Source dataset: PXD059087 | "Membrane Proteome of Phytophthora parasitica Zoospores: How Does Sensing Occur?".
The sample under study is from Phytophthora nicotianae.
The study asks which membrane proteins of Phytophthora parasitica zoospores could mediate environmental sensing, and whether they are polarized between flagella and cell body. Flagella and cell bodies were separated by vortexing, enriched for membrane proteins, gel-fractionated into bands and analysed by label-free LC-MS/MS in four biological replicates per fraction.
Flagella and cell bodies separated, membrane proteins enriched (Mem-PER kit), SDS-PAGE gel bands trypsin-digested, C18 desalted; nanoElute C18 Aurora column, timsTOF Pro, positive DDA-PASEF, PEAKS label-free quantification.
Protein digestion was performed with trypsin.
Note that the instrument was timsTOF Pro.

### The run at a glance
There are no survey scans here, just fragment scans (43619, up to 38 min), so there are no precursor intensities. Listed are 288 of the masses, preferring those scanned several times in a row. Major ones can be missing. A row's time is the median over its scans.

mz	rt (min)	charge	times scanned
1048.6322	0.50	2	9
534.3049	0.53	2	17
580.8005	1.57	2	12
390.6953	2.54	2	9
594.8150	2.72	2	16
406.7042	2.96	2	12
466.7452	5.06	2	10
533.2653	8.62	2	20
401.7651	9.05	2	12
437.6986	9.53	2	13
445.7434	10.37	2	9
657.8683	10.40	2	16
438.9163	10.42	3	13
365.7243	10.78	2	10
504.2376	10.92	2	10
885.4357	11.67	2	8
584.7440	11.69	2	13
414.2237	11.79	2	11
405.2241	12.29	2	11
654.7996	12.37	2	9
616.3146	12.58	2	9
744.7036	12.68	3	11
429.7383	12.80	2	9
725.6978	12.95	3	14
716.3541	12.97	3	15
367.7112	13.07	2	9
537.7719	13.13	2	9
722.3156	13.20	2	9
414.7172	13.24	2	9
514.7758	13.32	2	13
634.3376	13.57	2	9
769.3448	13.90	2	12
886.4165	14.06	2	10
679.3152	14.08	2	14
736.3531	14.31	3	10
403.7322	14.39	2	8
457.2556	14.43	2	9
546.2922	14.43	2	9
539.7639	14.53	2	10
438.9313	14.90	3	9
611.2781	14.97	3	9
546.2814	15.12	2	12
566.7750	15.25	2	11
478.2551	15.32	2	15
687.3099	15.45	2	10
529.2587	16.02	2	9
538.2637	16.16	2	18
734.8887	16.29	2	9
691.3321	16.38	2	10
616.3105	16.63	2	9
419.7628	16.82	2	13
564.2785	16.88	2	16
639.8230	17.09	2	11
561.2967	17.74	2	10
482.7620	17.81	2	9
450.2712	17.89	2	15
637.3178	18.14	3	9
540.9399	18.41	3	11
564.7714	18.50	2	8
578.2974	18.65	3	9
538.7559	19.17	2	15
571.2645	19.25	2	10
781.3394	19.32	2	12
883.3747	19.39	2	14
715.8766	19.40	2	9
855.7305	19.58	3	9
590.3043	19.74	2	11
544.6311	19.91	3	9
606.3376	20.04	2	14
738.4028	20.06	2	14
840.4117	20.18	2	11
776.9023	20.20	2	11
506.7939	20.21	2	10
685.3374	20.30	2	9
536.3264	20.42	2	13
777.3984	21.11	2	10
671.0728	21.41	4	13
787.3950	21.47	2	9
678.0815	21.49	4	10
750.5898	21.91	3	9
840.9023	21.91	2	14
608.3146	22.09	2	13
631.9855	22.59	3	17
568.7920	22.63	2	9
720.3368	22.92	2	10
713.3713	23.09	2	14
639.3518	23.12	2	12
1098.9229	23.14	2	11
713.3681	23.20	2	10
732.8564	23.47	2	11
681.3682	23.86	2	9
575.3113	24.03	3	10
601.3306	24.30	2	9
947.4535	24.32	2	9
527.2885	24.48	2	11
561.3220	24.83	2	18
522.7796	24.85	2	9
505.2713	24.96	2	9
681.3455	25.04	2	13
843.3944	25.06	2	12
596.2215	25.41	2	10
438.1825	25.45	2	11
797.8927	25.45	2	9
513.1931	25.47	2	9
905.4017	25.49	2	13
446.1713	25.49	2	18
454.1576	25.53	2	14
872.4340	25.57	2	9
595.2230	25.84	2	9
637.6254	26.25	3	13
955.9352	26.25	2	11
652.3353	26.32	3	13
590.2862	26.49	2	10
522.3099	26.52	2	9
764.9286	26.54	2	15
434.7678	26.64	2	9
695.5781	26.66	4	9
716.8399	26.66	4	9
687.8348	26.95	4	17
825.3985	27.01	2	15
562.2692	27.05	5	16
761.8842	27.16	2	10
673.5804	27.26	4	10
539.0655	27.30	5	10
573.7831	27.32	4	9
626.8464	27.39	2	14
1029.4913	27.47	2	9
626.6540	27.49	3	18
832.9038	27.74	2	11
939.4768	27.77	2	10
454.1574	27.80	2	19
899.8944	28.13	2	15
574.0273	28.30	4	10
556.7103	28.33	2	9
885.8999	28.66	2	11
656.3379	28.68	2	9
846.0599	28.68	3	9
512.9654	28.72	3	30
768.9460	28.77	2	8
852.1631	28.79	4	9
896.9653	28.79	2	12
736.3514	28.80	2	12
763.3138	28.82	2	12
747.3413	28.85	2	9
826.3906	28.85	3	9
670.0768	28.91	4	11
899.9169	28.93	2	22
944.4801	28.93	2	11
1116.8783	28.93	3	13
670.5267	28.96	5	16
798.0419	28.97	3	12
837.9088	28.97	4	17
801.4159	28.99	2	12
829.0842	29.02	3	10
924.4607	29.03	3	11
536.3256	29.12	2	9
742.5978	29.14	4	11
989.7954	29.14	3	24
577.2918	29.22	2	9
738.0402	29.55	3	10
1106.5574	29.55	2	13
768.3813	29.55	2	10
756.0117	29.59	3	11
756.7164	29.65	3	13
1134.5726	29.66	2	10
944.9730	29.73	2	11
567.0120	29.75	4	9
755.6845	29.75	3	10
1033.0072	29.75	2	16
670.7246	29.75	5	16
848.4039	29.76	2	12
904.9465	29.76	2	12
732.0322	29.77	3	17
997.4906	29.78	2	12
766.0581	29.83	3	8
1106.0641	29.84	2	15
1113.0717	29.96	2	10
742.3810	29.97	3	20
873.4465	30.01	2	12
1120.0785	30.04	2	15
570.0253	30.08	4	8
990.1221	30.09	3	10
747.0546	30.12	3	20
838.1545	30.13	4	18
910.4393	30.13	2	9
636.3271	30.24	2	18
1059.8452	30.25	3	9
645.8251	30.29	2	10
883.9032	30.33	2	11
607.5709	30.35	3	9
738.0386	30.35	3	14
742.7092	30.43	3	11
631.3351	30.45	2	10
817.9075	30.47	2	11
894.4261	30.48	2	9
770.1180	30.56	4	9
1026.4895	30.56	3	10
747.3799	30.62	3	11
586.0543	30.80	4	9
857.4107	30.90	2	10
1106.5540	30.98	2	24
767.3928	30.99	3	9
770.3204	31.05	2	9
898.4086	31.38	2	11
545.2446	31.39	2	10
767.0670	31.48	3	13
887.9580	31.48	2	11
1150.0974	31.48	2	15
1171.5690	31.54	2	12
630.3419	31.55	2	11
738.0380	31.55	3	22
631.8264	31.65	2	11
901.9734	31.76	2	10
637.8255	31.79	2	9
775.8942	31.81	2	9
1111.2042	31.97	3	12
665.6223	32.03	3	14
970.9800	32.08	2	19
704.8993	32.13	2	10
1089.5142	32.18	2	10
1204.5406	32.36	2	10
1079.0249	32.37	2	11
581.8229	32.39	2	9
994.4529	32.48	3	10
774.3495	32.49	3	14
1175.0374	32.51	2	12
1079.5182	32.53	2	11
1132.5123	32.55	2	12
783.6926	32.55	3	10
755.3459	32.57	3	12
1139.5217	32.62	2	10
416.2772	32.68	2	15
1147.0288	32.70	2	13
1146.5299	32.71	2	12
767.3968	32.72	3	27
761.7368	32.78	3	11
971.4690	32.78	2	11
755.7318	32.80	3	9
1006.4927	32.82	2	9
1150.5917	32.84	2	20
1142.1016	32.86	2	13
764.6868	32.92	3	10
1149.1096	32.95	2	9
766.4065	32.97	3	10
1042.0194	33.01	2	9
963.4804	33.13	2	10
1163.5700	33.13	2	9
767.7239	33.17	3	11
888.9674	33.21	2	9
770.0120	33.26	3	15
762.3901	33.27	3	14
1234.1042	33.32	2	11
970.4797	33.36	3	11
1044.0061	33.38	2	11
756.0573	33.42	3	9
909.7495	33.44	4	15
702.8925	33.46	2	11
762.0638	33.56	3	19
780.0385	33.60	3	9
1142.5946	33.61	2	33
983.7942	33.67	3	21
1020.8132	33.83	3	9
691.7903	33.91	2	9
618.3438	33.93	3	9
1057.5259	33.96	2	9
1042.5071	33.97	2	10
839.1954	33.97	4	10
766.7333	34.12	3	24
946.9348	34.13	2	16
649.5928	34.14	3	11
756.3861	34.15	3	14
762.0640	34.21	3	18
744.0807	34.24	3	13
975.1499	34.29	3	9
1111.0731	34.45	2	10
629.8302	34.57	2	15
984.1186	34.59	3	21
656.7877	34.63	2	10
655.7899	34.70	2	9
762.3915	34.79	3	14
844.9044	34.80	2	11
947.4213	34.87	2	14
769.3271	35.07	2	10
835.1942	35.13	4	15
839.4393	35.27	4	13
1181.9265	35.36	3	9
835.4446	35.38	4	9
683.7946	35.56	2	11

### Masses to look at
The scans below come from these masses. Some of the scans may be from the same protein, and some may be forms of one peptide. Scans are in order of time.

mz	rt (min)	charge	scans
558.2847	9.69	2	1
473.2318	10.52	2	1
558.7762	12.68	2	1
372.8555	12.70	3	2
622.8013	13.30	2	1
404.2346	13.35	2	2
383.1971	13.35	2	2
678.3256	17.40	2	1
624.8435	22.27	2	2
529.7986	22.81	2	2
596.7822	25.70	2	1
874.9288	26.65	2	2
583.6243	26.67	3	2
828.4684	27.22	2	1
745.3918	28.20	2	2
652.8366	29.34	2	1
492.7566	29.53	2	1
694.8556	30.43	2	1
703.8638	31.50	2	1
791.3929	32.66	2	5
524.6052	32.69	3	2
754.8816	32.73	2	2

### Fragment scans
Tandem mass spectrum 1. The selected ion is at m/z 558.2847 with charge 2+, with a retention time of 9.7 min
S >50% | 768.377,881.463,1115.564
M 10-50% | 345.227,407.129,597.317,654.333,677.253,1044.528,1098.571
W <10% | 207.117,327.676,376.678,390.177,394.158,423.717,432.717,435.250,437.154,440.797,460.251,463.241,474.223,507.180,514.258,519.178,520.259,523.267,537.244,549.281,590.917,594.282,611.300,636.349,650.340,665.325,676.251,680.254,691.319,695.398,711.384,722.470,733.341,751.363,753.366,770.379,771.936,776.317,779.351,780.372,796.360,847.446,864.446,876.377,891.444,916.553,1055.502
Top hit: AYINGHDLGR [99%]
From: Beta-galactosidase (AM587_10015979, A0A0W8AXP5)
Fragment annotation:
m/z 1115.564: precursor
m/z 768.377: y7
m/z 881.463: y8
m/z 654.333: y6
m/z 1044.528: y9
m/z 597.317: y5
m/z 345.227: y3
m/z 864.446: y8-NH3
m/z 460.251: y4
m/z 751.363: y7-NH3
m/z 514.258: y9-NH3++
m/z 549.281: precursor-H2O++
m/z 432.717: y8-NH3++
m/z 207.117: a2
m/z 327.676: y6++

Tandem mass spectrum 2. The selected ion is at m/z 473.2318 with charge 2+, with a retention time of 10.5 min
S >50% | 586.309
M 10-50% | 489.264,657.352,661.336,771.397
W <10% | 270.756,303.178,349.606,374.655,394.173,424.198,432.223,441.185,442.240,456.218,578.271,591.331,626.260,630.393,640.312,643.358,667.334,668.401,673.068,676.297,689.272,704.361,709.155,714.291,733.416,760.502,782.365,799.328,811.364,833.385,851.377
Top hit: SSNAPWQR [99%]
From: Beta-galactosidase (AM587_10015979, A0A0W8AXP5)
Fragment annotation:
m/z 586.309: y4
m/z 771.397: y6
m/z 489.264: y3
m/z 657.352: y5
m/z 303.178: y2
m/z 640.312: y5-NH3
m/z 626.260: b6-NH3

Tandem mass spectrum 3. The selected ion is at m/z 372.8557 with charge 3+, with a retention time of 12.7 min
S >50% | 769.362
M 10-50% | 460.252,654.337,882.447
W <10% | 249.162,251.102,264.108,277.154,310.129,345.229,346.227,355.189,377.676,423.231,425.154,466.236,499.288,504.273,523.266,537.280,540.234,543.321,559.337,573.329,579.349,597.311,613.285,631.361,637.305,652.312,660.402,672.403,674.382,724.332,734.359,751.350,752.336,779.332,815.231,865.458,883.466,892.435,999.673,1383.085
Compared with scan 1, this peptide measures about 0.99 Da heavier. Recurring here: that scan's y3, y4, y5 and y6. Moved by the same mass: scan 1's y7 to 769.362, y8 to 882.447.
Top hit: AYIN[+0.9840]GHDLGR [99%]
From: Beta-galactosidase (AM587_10015979, A0A0W8AXP5)
Fragment annotation:
m/z 769.362: y7
m/z 654.337: y6
m/z 460.252: y4
m/z 882.447: y8
m/z 345.229: y3
m/z 752.336: y7-NH3
m/z 597.311: y5
m/z 751.350: y7-H2O
m/z 249.162: internal YI-CO
m/z 637.305: y6-NH3
m/z 523.266: y9++
m/z 277.154: internal YI

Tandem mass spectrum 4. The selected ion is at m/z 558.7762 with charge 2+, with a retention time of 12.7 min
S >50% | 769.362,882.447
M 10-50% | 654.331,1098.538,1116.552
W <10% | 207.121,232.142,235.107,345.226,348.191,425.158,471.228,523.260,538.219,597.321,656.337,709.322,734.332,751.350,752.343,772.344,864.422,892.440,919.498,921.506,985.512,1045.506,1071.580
The same neutral mass as scan 3, at another charge and at about the same time. Shared peaks include scan 3's y3, y5, y6, y7, y8 and y9++.
Top hit: AYIN[+0.9840]GHDLGR [99%]
From: Beta-galactosidase (AM587_10015979, A0A0W8AXP5)
Fragment annotation:
m/z 769.362: y7
m/z 882.447: y8
m/z 1116.552: precursor
m/z 654.331: y6
m/z 752.343: y7-NH3
m/z 597.321: y5
m/z 523.260: y9++
m/z 345.226: y3
m/z 1045.506: y9
m/z 751.350: y7-H2O
m/z 864.422: y8-H2O
m/z 348.191: b3
m/z 235.107: b2
m/z 232.142: y2

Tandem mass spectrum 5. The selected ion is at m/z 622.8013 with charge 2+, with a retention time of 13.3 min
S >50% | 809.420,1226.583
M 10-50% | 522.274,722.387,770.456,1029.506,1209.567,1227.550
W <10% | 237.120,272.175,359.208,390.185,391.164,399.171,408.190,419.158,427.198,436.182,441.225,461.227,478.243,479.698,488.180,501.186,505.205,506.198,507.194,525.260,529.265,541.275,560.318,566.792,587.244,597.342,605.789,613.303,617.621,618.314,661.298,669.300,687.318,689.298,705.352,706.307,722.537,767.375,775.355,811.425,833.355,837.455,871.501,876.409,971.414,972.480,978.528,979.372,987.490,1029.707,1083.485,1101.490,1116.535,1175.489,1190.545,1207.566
Top hit: QSGYSVTYSPR [99%]
From: Beta-galactosidase (AM587_10015979, A0A0W8AXP5)
Fragment annotation:
m/z 809.420: y7
m/z 722.387: y6
m/z 1029.506: y9
m/z 522.274: y4
m/z 506.198: b5-NH3
m/z 1116.535: y10
m/z 972.480: y8
m/z 419.158: b4-NH3
m/z 359.208: y3
m/z 436.182: b4
m/z 706.307: b7-NH3
m/z 505.205: b5-H2O
m/z 272.175: y2
m/z 408.190: a4
m/z 705.352: y6-NH3

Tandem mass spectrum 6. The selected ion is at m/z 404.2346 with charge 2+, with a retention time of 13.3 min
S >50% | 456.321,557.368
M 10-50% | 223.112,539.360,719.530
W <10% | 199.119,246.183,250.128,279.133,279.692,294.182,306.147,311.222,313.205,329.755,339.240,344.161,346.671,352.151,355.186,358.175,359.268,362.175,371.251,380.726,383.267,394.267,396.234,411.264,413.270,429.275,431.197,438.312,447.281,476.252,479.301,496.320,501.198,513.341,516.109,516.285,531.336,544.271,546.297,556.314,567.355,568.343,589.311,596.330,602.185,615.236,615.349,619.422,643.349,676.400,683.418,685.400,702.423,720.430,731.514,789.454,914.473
Top hit: SYTPLVK [90%] / SYTPIVK [5%]
I/L variants: identical fragment masses.
From: Beta-galactosidase (AM587_10015979, A0A0W8AXP5)
Fragment annotation for the leading candidate:
m/z 557.368: y5
m/z 456.321: y4
m/z 223.112: a2
m/z 539.360: y5-H2O
m/z 720.430: y6
m/z 702.423: y6-H2O
m/z 411.264: internal TPLV
m/z 359.268: y3
m/z 246.183: y2
m/z 643.349: b6-H2O
m/z 438.312: y4-H2O
m/z 544.271: b5-H2O
m/z 352.151: b3
m/z 344.161: internal YTP-H2O
m/z 362.175: internal YTP
m/z 431.197: b4-H2O

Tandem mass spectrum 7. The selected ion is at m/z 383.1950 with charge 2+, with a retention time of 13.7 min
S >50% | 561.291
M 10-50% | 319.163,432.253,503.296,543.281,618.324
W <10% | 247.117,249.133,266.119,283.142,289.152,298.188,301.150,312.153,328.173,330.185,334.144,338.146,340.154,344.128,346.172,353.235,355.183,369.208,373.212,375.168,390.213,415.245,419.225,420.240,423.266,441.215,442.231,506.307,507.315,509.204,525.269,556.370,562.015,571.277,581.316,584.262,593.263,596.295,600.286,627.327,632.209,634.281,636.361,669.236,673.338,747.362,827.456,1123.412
Top hit: GFEIDGK [65%] / other [35%]
From: Beta-galactosidase (AM587_10015979, A0A0W8AXP5), if the peptide is right
Fragment annotation:
m/z 561.291: y5
m/z 543.281: y5-H2O
m/z 319.163: y3
m/z 432.253: y4
m/z 334.144: b3
m/z 301.150: y3-H2O
m/z 346.172: y6-NH3++

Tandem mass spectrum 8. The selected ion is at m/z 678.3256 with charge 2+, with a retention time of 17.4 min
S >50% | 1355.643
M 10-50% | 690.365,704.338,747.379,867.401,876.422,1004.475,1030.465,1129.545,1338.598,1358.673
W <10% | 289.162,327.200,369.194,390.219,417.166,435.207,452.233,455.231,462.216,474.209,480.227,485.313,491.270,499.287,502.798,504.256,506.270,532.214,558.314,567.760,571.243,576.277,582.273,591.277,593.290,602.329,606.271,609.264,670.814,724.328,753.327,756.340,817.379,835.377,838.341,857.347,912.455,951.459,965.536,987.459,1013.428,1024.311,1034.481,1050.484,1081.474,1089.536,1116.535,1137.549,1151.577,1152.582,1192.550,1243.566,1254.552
Top hit: FGFQEGSVSNQR [99%]
From: 1,3-beta-glucan synthase (L917_03499, W2LSR4)
Fragment annotation:
m/z 1355.643: precursor
m/z 876.422: y8
m/z 747.379: y7
m/z 1004.475: y9
m/z 690.365: y6
m/z 504.256: y4
m/z 480.227: b4
m/z 609.264: b5
m/z 987.459: y9-NH3
m/z 462.216: b4-H2O
m/z 567.760: y10-NH3++
m/z 452.233: a4
m/z 835.377: b8-NH3
m/z 576.277: y10++
m/z 753.327: b7
Probably co-isolated: INVYYNEATGGR [z=2] - y3 289.162, y7 704.338, y8 867.401, y9 1030.465

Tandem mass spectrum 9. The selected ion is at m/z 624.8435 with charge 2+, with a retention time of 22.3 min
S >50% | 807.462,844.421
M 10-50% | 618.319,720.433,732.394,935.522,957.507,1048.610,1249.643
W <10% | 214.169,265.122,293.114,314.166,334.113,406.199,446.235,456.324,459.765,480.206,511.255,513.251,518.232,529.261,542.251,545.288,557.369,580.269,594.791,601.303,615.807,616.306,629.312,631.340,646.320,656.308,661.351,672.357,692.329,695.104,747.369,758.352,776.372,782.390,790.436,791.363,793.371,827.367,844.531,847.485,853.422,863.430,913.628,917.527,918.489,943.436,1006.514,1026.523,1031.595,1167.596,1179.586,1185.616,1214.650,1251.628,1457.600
Top hit: EAIQSYTPIVK [99%]
From: a variant or close relative of Beta-galactosidase (AM587_10015979, A0A0W8AXP5)
Fragment annotation:
m/z 807.462: y7
m/z 935.522: y8
m/z 720.433: y6
m/z 1048.610: y9
m/z 918.489: y8-NH3
m/z 1031.595: y9-NH3
m/z 557.369: y5
m/z 692.329: b6
m/z 917.527: y8-H2O
m/z 511.255: b5-H2O
m/z 529.261: b5
m/z 793.371: b7
m/z 456.324: y4
m/z 790.436: y7-NH3

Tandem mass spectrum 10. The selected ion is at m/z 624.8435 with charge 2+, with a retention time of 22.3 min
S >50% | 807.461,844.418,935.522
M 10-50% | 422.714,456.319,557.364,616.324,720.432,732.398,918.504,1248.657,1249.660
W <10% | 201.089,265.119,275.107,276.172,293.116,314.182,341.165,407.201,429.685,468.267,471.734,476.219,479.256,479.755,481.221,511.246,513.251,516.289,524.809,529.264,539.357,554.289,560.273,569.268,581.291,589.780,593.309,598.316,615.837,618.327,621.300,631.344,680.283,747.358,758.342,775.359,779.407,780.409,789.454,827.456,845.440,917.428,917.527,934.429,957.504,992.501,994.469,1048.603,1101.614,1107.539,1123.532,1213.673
The same precursor as scan 9 and at about the same time. The peaks in common include that scan's b5, y4, y5, y6, y7, y8 and y9.
Top hit: EAIQSYTPIVK [99%]
From: a variant or close relative of Beta-galactosidase (AM587_10015979, A0A0W8AXP5)
Fragment annotation:
m/z 807.461: y7
m/z 935.522: y8
m/z 720.432: y6
m/z 616.324: precursor-NH3++
m/z 918.504: y8-NH3
m/z 557.364: y5
m/z 456.319: y4
m/z 524.809: y9++
m/z 1048.603: y9
m/z 516.289: y9-NH3++
m/z 265.119: internal YT
m/z 511.246: b5-H2O
m/z 529.264: b5
m/z 615.837: precursor-H2O++
m/z 775.359: b7-H2O
m/z 468.267: y8++
m/z 1101.614: y10-H2O
m/z 917.527: y8-H2O
m/z 539.357: y5-H2O
m/z 789.454: y7-H2O
m/z 201.089: b2

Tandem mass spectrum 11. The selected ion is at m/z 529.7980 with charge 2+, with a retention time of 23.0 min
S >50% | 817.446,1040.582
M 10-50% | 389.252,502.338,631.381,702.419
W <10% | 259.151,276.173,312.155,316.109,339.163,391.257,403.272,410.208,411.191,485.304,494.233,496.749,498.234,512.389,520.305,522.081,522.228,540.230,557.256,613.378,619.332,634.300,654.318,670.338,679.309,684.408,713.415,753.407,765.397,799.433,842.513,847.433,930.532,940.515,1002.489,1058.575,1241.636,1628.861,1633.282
Top hit: QIDAEILTR [99%]
From: Protein kinase domain-containing protein (AM587_10000589, A0A0W8DW68)
Fragment annotation:
m/z 817.446: y7
m/z 631.381: y5
m/z 502.338: y4
m/z 702.419: y6
m/z 389.252: y3
m/z 930.532: y8
m/z 411.191: b4-NH3
m/z 540.230: b5-NH3
m/z 684.408: y6-H2O
m/z 799.433: y7-H2O
m/z 557.256: b5
m/z 410.208: b4-H2O
m/z 670.338: b6

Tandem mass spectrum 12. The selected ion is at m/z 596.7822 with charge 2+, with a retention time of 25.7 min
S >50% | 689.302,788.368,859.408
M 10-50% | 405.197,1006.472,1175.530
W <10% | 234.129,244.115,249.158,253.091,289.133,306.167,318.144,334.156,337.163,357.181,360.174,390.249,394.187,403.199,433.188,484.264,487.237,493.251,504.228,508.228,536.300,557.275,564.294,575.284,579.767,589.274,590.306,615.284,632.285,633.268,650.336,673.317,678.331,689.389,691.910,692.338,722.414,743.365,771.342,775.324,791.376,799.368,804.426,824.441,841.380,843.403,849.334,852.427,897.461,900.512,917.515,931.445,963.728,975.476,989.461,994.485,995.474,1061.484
Top hit: WFAVGGAAHNY [99%]
From: Beta-galactosidase (AM587_10015979, A0A0W8AXP5)
Fragment annotation:
m/z 859.408: y9
m/z 689.302: y7
m/z 788.368: y8
m/z 1006.472: y10
m/z 405.197: b3
m/z 433.188: y3
m/z 334.156: b2
m/z 504.228: y4
m/z 771.342: y8-NH3
m/z 394.187: internal AAHN
m/z 632.285: y6
m/z 989.461: y10-NH3
m/z 337.163: internal GAAH

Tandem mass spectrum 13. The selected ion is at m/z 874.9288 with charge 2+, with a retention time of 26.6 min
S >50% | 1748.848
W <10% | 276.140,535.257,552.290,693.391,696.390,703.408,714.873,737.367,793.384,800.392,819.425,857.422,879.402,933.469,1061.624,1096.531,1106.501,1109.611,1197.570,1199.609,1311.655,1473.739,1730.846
Top hit: FQYLTYDDIDATKR [90%]
From: Beta-galactosidase (AM587_10015979, A0A0W8AXP5)
Fragment annotation:
m/z 1748.848: precursor
m/z 737.367: y12++
m/z 1096.531: y9
m/z 1197.570: y10
m/z 1473.739: y12
m/z 933.469: y8
m/z 703.408: y6
m/z 552.290: b4
m/z 535.257: b4-NH3

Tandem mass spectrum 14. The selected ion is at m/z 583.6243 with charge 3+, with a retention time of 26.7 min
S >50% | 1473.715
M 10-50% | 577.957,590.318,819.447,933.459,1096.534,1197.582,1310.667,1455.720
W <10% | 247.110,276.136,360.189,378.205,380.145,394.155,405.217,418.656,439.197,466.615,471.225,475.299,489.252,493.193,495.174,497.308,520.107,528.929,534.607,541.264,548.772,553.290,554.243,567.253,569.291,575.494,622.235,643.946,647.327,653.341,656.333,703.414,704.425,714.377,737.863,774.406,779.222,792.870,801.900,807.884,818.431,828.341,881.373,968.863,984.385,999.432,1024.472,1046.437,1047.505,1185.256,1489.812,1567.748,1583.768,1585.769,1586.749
Same neutral mass as scan 13, in a different charge state and at about the same time. Shared peaks include that scan's y6, y8, y9, y10 and y12.
Top hit: FQYLTYDDIDATKR [99%]
From: Beta-galactosidase (AM587_10015979, A0A0W8AXP5)
Fragment annotation:
m/z 1473.715: y12
m/z 1197.582: y10
m/z 933.459: y8
m/z 1310.667: y11
m/z 590.318: y5
m/z 1096.534: y9
m/z 1455.720: y12-H2O
m/z 577.957: precursor-NH3+++
m/z 1583.768: y13-H2O
m/z 475.299: y4
m/z 380.145: internal TYD
m/z 548.772: y9++
m/z 792.870: y13-NH3++
m/z 378.205: internal YLT
m/z 1046.437: b8
m/z 439.197: b3
m/z 818.431: y7
m/z 495.174: internal TYDD
m/z 276.136: b2
m/z 703.414: y6
m/z 541.264: internal YLTY
m/z 653.341: b5
m/z 647.327: y11-NH3++
m/z 405.217: internal QYL

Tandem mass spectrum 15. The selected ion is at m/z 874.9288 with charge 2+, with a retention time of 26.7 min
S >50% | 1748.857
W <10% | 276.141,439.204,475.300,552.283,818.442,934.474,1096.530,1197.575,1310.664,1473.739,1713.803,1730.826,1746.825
Same precursor as scan 13 and at about the same time. Recurring here: scan 13's b4, y9, y10 and y12.
Top hit: FQYLTYDDIDATKR [90%]
From: Beta-galactosidase (AM587_10015979, A0A0W8AXP5)
Fragment annotation:
m/z 1748.857: precursor
m/z 1473.739: y12
m/z 818.442: y7
m/z 1197.575: y10
m/z 439.204: b3
m/z 1096.530: y9
m/z 1310.664: y11
m/z 475.300: y4
m/z 552.283: b4

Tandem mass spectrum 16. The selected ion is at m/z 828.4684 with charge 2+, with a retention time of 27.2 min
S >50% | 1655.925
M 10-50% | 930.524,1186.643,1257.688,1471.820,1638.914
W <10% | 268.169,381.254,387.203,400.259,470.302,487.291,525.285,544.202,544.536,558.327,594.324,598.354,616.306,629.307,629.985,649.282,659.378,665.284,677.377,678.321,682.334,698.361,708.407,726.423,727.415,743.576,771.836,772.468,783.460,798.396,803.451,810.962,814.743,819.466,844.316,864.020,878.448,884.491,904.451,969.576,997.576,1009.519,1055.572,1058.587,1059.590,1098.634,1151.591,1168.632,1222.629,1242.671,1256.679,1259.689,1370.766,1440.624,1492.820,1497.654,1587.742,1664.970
Top hit: ALTIAQQTGLTASPVGK [99%]
From: Protein kinase domain-containing protein (AM587_10000589, A0A0W8DW68)
Fragment annotation:
m/z 930.524: y10
m/z 1186.643: y12
m/z 1471.820: y15
m/z 1257.688: y13
m/z 487.291: y5
m/z 400.259: y4
m/z 1059.590: y11 isotope
m/z 1058.587: y11
m/z 659.378: y7
m/z 470.302: b5
m/z 726.423: b7
m/z 708.407: b7-H2O
m/z 381.254: b4-H2O
m/z 598.354: b6
m/z 1492.820: b16-NH3
m/z 819.466: precursor-H2O++
m/z 772.468: y8
m/z 997.576: b10
m/z 1256.679: b13
m/z 727.415: y15-H2O++
m/z 1098.634: b11
m/z 884.491: b9
m/z 1168.632: y12-H2O
m/z 1370.766: y14
m/z 558.327: y6
m/z 677.377: y14-NH3++
m/z 969.576: a10
m/z 268.169: b3-H2O

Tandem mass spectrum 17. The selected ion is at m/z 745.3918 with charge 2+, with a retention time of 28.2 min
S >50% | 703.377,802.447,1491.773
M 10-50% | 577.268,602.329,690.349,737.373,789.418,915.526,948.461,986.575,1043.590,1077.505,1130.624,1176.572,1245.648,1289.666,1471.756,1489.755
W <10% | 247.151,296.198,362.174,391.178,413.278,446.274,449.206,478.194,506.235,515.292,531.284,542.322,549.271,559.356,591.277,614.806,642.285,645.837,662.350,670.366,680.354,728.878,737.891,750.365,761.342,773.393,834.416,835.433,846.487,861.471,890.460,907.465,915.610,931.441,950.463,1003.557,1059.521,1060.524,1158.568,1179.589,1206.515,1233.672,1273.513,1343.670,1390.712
Top hit: VTLVENDC[+57.0215]LSAIR [99%]
From: 1,3-beta-glucan synthase (L917_03499, W2LSR4)
Fragment annotation:
m/z 1077.505: y9
m/z 1176.572: y10
m/z 948.461: y8
m/z 1289.666: y11
m/z 1390.712: y12
m/z 413.278: b4
m/z 1158.568: y10-H2O
m/z 542.322: b5
m/z 296.198: b3-H2O
m/z 446.274: y4
m/z 931.441: y8-NH3
m/z 559.356: y5
m/z 834.416: y7

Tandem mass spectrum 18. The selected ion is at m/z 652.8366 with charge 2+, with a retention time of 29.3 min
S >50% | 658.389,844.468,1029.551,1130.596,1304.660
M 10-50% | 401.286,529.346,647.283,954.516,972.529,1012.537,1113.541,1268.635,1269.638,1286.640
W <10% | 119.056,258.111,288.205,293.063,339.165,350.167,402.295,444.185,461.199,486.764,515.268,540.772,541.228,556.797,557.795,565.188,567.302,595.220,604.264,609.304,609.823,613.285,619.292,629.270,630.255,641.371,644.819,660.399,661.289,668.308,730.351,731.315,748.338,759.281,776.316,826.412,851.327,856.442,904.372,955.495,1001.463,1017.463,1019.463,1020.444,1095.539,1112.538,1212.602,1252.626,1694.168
Top hit: SSTGQWEQLLR [99%]
From: Beta-galactosidase (AM587_10015979, A0A0W8AXP5)
Fragment annotation:
m/z 844.468: y6
m/z 1304.660: precursor
m/z 658.389: y5
m/z 1130.596: y9
m/z 1029.551: y8
m/z 972.529: y7
m/z 529.346: y4
m/z 1113.541: b10-NH3
m/z 954.516: y7-H2O
m/z 647.283: b6
m/z 1012.537: y8-NH3
m/z 401.286: y3
m/z 776.316: b7
m/z 461.199: b5
m/z 904.372: b8
m/z 486.764: y7++
m/z 444.185: internal QWE
m/z 955.495: y7-NH3
m/z 630.255: b6-NH3
m/z 1017.463: b9
m/z 258.111: b3-H2O
m/z 641.371: y5-NH3
m/z 556.797: y9-H2O++
m/z 288.205: y2
m/z 629.270: b6-H2O
m/z 1112.538: b10-H2O
m/z 759.281: b7-NH3
m/z 515.268: y8++

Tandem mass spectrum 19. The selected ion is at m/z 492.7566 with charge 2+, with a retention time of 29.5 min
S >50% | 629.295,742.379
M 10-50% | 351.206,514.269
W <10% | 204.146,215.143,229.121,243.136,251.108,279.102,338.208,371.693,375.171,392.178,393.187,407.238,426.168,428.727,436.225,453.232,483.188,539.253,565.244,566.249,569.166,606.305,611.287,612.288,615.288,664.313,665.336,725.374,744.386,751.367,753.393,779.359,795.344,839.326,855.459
Top hit: ELIDYFGK [99%]
From: Protein kinase domain-containing protein (AM587_10000589, A0A0W8DW68)
Fragment annotation:
m/z 629.295: y5
m/z 742.379: y6
m/z 514.269: y4
m/z 351.206: y3
m/z 855.459: y7
m/z 453.232: b4-H2O
m/z 483.188: internal DYFG
m/z 338.208: b3-H2O
m/z 371.693: y6++
m/z 229.121: internal ID
m/z 215.143: a2
m/z 243.136: b2
m/z 539.253: internal IDYF
m/z 611.287: y5-H2O
m/z 426.168: internal DYF

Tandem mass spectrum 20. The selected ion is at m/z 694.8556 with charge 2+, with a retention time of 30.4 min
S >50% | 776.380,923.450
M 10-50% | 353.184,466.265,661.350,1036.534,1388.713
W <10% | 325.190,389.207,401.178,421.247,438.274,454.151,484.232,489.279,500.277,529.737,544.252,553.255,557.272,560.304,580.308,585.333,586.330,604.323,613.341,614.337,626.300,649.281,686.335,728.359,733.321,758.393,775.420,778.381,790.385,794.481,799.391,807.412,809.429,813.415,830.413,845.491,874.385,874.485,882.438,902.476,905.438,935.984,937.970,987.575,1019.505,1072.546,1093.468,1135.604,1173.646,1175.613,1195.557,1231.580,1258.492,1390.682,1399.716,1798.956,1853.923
Top hit: D[-18.0106]GVVLFDTADVQK [85%] / other [15%]
From: Beta-galactosidase (AM587_10015979, A0A0W8AXP5)
Fragment annotation:
m/z 923.450: y8
m/z 776.380: y7
m/z 1036.534: y9
m/z 353.184: b4
m/z 1388.713: precursor
m/z 661.350: y6
m/z 466.265: b5
m/z 905.438: y8-H2O
m/z 1135.604: y10
m/z 613.341: b6
m/z 438.274: a5
m/z 560.304: y5
m/z 686.335: precursor-NH3++
m/z 1019.505: y9-NH3
m/z 728.359: b7
m/z 882.438: b9-H2O
m/z 325.190: a4

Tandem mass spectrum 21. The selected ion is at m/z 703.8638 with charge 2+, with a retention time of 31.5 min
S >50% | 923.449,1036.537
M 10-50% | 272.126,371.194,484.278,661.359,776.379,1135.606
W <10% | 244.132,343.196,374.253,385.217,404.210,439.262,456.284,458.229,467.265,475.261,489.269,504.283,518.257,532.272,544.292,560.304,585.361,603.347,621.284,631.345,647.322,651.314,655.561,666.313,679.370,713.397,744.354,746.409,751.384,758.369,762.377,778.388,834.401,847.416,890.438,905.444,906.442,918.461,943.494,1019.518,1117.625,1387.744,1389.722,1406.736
Compared with scan 20, this peptide measures about 18.02 Da heavier. Recurring here: that scan's y5, y6, y7, y8, y9 and y10. Shifted by that mass: that scan's b4 to 371.194, b5 to 484.278, b6 to 631.345.
Top hit: DGVVLFDTADVQK [99%]
From: Beta-galactosidase (AM587_10015979, A0A0W8AXP5)
Fragment annotation:
m/z 923.449: y8
m/z 1036.537: y9
m/z 776.379: y7
m/z 1135.606: y10
m/z 272.126: b3
m/z 661.359: y6
m/z 484.278: b5
m/z 371.194: b4
m/z 489.269: y4
m/z 631.345: b6
m/z 560.304: y5
m/z 1019.518: y9-NH3
m/z 847.416: b8
m/z 244.132: a3
m/z 456.284: a5
m/z 905.444: y8-H2O
m/z 918.461: b9
m/z 343.196: a4
m/z 758.369: y7-H2O

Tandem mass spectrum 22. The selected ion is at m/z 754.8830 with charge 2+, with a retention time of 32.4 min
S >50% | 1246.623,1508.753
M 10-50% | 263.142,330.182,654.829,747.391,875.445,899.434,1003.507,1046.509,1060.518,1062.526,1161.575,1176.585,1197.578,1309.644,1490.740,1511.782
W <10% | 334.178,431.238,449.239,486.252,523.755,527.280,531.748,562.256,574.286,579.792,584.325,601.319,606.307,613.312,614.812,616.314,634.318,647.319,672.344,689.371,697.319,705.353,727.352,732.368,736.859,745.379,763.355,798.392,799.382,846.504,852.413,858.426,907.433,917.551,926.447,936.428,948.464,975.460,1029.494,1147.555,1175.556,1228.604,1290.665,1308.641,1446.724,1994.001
Top hit: VTFTGQQYHLAPF [99%]
From: Beta-galactosidase (AM587_10015979, A0A0W8AXP5)
Fragment annotation:
m/z 1246.623: b11
m/z 1508.753: precursor
m/z 1060.518: y9
m/z 263.142: y2
m/z 1161.575: y10
m/z 1062.526: b9
m/z 747.391: y6
m/z 875.445: y7
m/z 1003.507: y8
m/z 654.829: y11++
m/z 330.182: b3-H2O
m/z 584.325: y5
m/z 1308.641: y11
m/z 705.353: y12++
m/z 634.318: b6
m/z 449.239: b4
m/z 672.344: b12++
m/z 1228.604: b11-H2O
m/z 579.792: b10-NH3++
m/z 431.238: b4-H2O
m/z 907.433: b8-H2O
m/z 531.748: b9++
m/z 616.314: b6-H2O
m/z 858.426: y7-NH3
m/z 614.812: b11-H2O++
m/z 334.178: y3

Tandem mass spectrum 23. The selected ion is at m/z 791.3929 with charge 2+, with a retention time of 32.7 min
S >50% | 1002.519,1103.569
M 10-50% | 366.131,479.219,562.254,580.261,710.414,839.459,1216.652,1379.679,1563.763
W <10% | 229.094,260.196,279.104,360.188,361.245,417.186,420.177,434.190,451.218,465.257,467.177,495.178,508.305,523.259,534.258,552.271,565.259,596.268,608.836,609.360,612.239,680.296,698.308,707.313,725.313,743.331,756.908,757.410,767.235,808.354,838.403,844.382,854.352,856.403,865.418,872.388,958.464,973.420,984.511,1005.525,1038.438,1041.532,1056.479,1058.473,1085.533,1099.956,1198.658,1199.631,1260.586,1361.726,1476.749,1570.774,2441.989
Top hit: SDYLTYETTFTLK [99%]
From: Beta-galactosidase (AM587_10015979, A0A0W8AXP5)
Fragment annotation:
m/z 1103.569: y9
m/z 1002.519: y8
m/z 839.459: y7
m/z 366.131: b3
m/z 710.414: y6
m/z 580.261: b5
m/z 1216.652: y10
m/z 562.254: b5-H2O
m/z 479.219: b4
m/z 743.331: b6
m/z 609.360: y5
m/z 508.305: y4
m/z 1198.658: y10-H2O
m/z 451.218: a4
m/z 725.313: b6-H2O
m/z 1361.726: y11-H2O
m/z 552.271: a5
m/z 984.511: y8-H2O
m/z 1199.631: y10-NH3
m/z 361.245: y3
m/z 973.420: b8
m/z 1476.749: y12-H2O
m/z 854.352: b7-H2O
m/z 608.836: y10++
m/z 1085.533: y9-H2O
m/z 260.196: y2

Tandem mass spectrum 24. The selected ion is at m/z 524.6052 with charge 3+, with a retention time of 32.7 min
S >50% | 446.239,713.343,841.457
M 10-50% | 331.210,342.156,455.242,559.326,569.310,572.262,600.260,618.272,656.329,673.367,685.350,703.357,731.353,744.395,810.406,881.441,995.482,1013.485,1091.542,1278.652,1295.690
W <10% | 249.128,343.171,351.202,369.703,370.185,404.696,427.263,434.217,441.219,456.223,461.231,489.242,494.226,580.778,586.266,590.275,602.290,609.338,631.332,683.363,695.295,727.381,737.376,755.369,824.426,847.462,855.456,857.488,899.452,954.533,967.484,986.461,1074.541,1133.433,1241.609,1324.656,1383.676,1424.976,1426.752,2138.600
Top hit: EFGFHLPANIDVGR [99%]
From: Beta-galactosidase (AM587_10015979, A0A0W8AXP5)
Fragment annotation:
m/z 446.239: y4
m/z 713.343: b6-H2O
m/z 841.457: y8
m/z 881.441: b8-H2O
m/z 995.482: b9-H2O
m/z 673.367: y6
m/z 559.326: y5
m/z 600.260: b5-H2O
m/z 1295.690: y12
m/z 744.395: y7
m/z 1013.485: b9
m/z 331.210: y3
m/z 731.353: b6
m/z 455.242: internal GFHL
m/z 618.272: b5
m/z 1278.652: y12-NH3
m/z 656.329: y6-NH3
m/z 342.156: internal GFH
m/z 810.406: b7-H2O
m/z 703.357: a6
m/z 249.128: a2
m/z 954.533: y9
m/z 899.452: b8
m/z 727.381: y7-NH3
m/z 441.219: b8-H2O++
m/z 824.426: y8-NH3
m/z 1241.609: b11
m/z 590.275: a5

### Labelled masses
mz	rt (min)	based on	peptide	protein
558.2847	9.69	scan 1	AYINGHDLGR	Beta-galactosidase (A0A0W8AXP5)
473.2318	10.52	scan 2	SSNAPWQR	Beta-galactosidase (A0A0W8AXP5)
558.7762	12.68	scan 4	AYIN[+0.9840]GHDLGR	Beta-galactosidase (A0A0W8AXP5)
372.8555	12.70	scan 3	AYIN[+0.9840]GHDLGR	Beta-galactosidase (A0A0W8AXP5)
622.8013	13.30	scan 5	QSGYSVTYSPR	Beta-galactosidase (A0A0W8AXP5)
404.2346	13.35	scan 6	SYTPLVK	Beta-galactosidase (A0A0W8AXP5)
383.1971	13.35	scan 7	GFEIDGK (uncertain)	Beta-galactosidase (A0A0W8AXP5), if the peptide is right
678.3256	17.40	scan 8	FGFQEGSVSNQR	1,3-beta-glucan synthase (W2LSR4)
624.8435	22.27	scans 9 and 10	EAIQSYTPIVK	a variant or close relative of Beta-galactosidase (A0A0W8AXP5)
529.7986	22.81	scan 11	QIDAEILTR	Protein kinase domain-containing protein (A0A0W8DW68)
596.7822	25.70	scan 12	WFAVGGAAHNY	Beta-galactosidase (A0A0W8AXP5)
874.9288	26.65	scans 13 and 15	FQYLTYDDIDATKR	Beta-galactosidase (A0A0W8AXP5)
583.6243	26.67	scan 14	FQYLTYDDIDATKR	Beta-galactosidase (A0A0W8AXP5)
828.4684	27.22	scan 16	ALTIAQQTGLTASPVGK	Protein kinase domain-containing protein (A0A0W8DW68)
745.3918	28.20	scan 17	VTLVENDC[+57.0215]LSAIR	1,3-beta-glucan synthase (W2LSR4)
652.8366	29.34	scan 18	SSTGQWEQLLR	Beta-galactosidase (A0A0W8AXP5)
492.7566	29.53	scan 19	ELIDYFGK	Protein kinase domain-containing protein (A0A0W8DW68)
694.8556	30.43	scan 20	D[-18.0106]GVVLFDTADVQK	Beta-galactosidase (A0A0W8AXP5)
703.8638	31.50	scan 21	DGVVLFDTADVQK	Beta-galactosidase (A0A0W8AXP5)
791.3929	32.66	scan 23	SDYLTYETTFTLK	Beta-galactosidase (A0A0W8AXP5)
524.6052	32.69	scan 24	EFGFHLPANIDVGR	Beta-galactosidase (A0A0W8AXP5)
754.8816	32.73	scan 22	VTFTGQQYHLAPF	Beta-galactosidase (A0A0W8AXP5)

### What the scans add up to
- Scans 1, 2, 3, 4, 5, 6, 9, 10, 12, 13, 14, 15, 18, 20, 21, 22, 23 and 24: 12 peptides of Beta-galactosidase (AM587_10015979, A0A0W8AXP5) or of its close relatives. Scan 7 may belong here too.
- Scans 8 and 17: 2 peptides of 1,3-beta-glucan synthase (L917_03499, W2LSR4). These scans cover residues 76-87 and 680-692 of its 2228 residues.
- Scans 11, 16 and 19: 3 peptides of Protein kinase domain-containing protein (AM587_10000589, A0A0W8DW68). These scans cover residues 82-98, 175-183 and 200-207 of its 229 residues.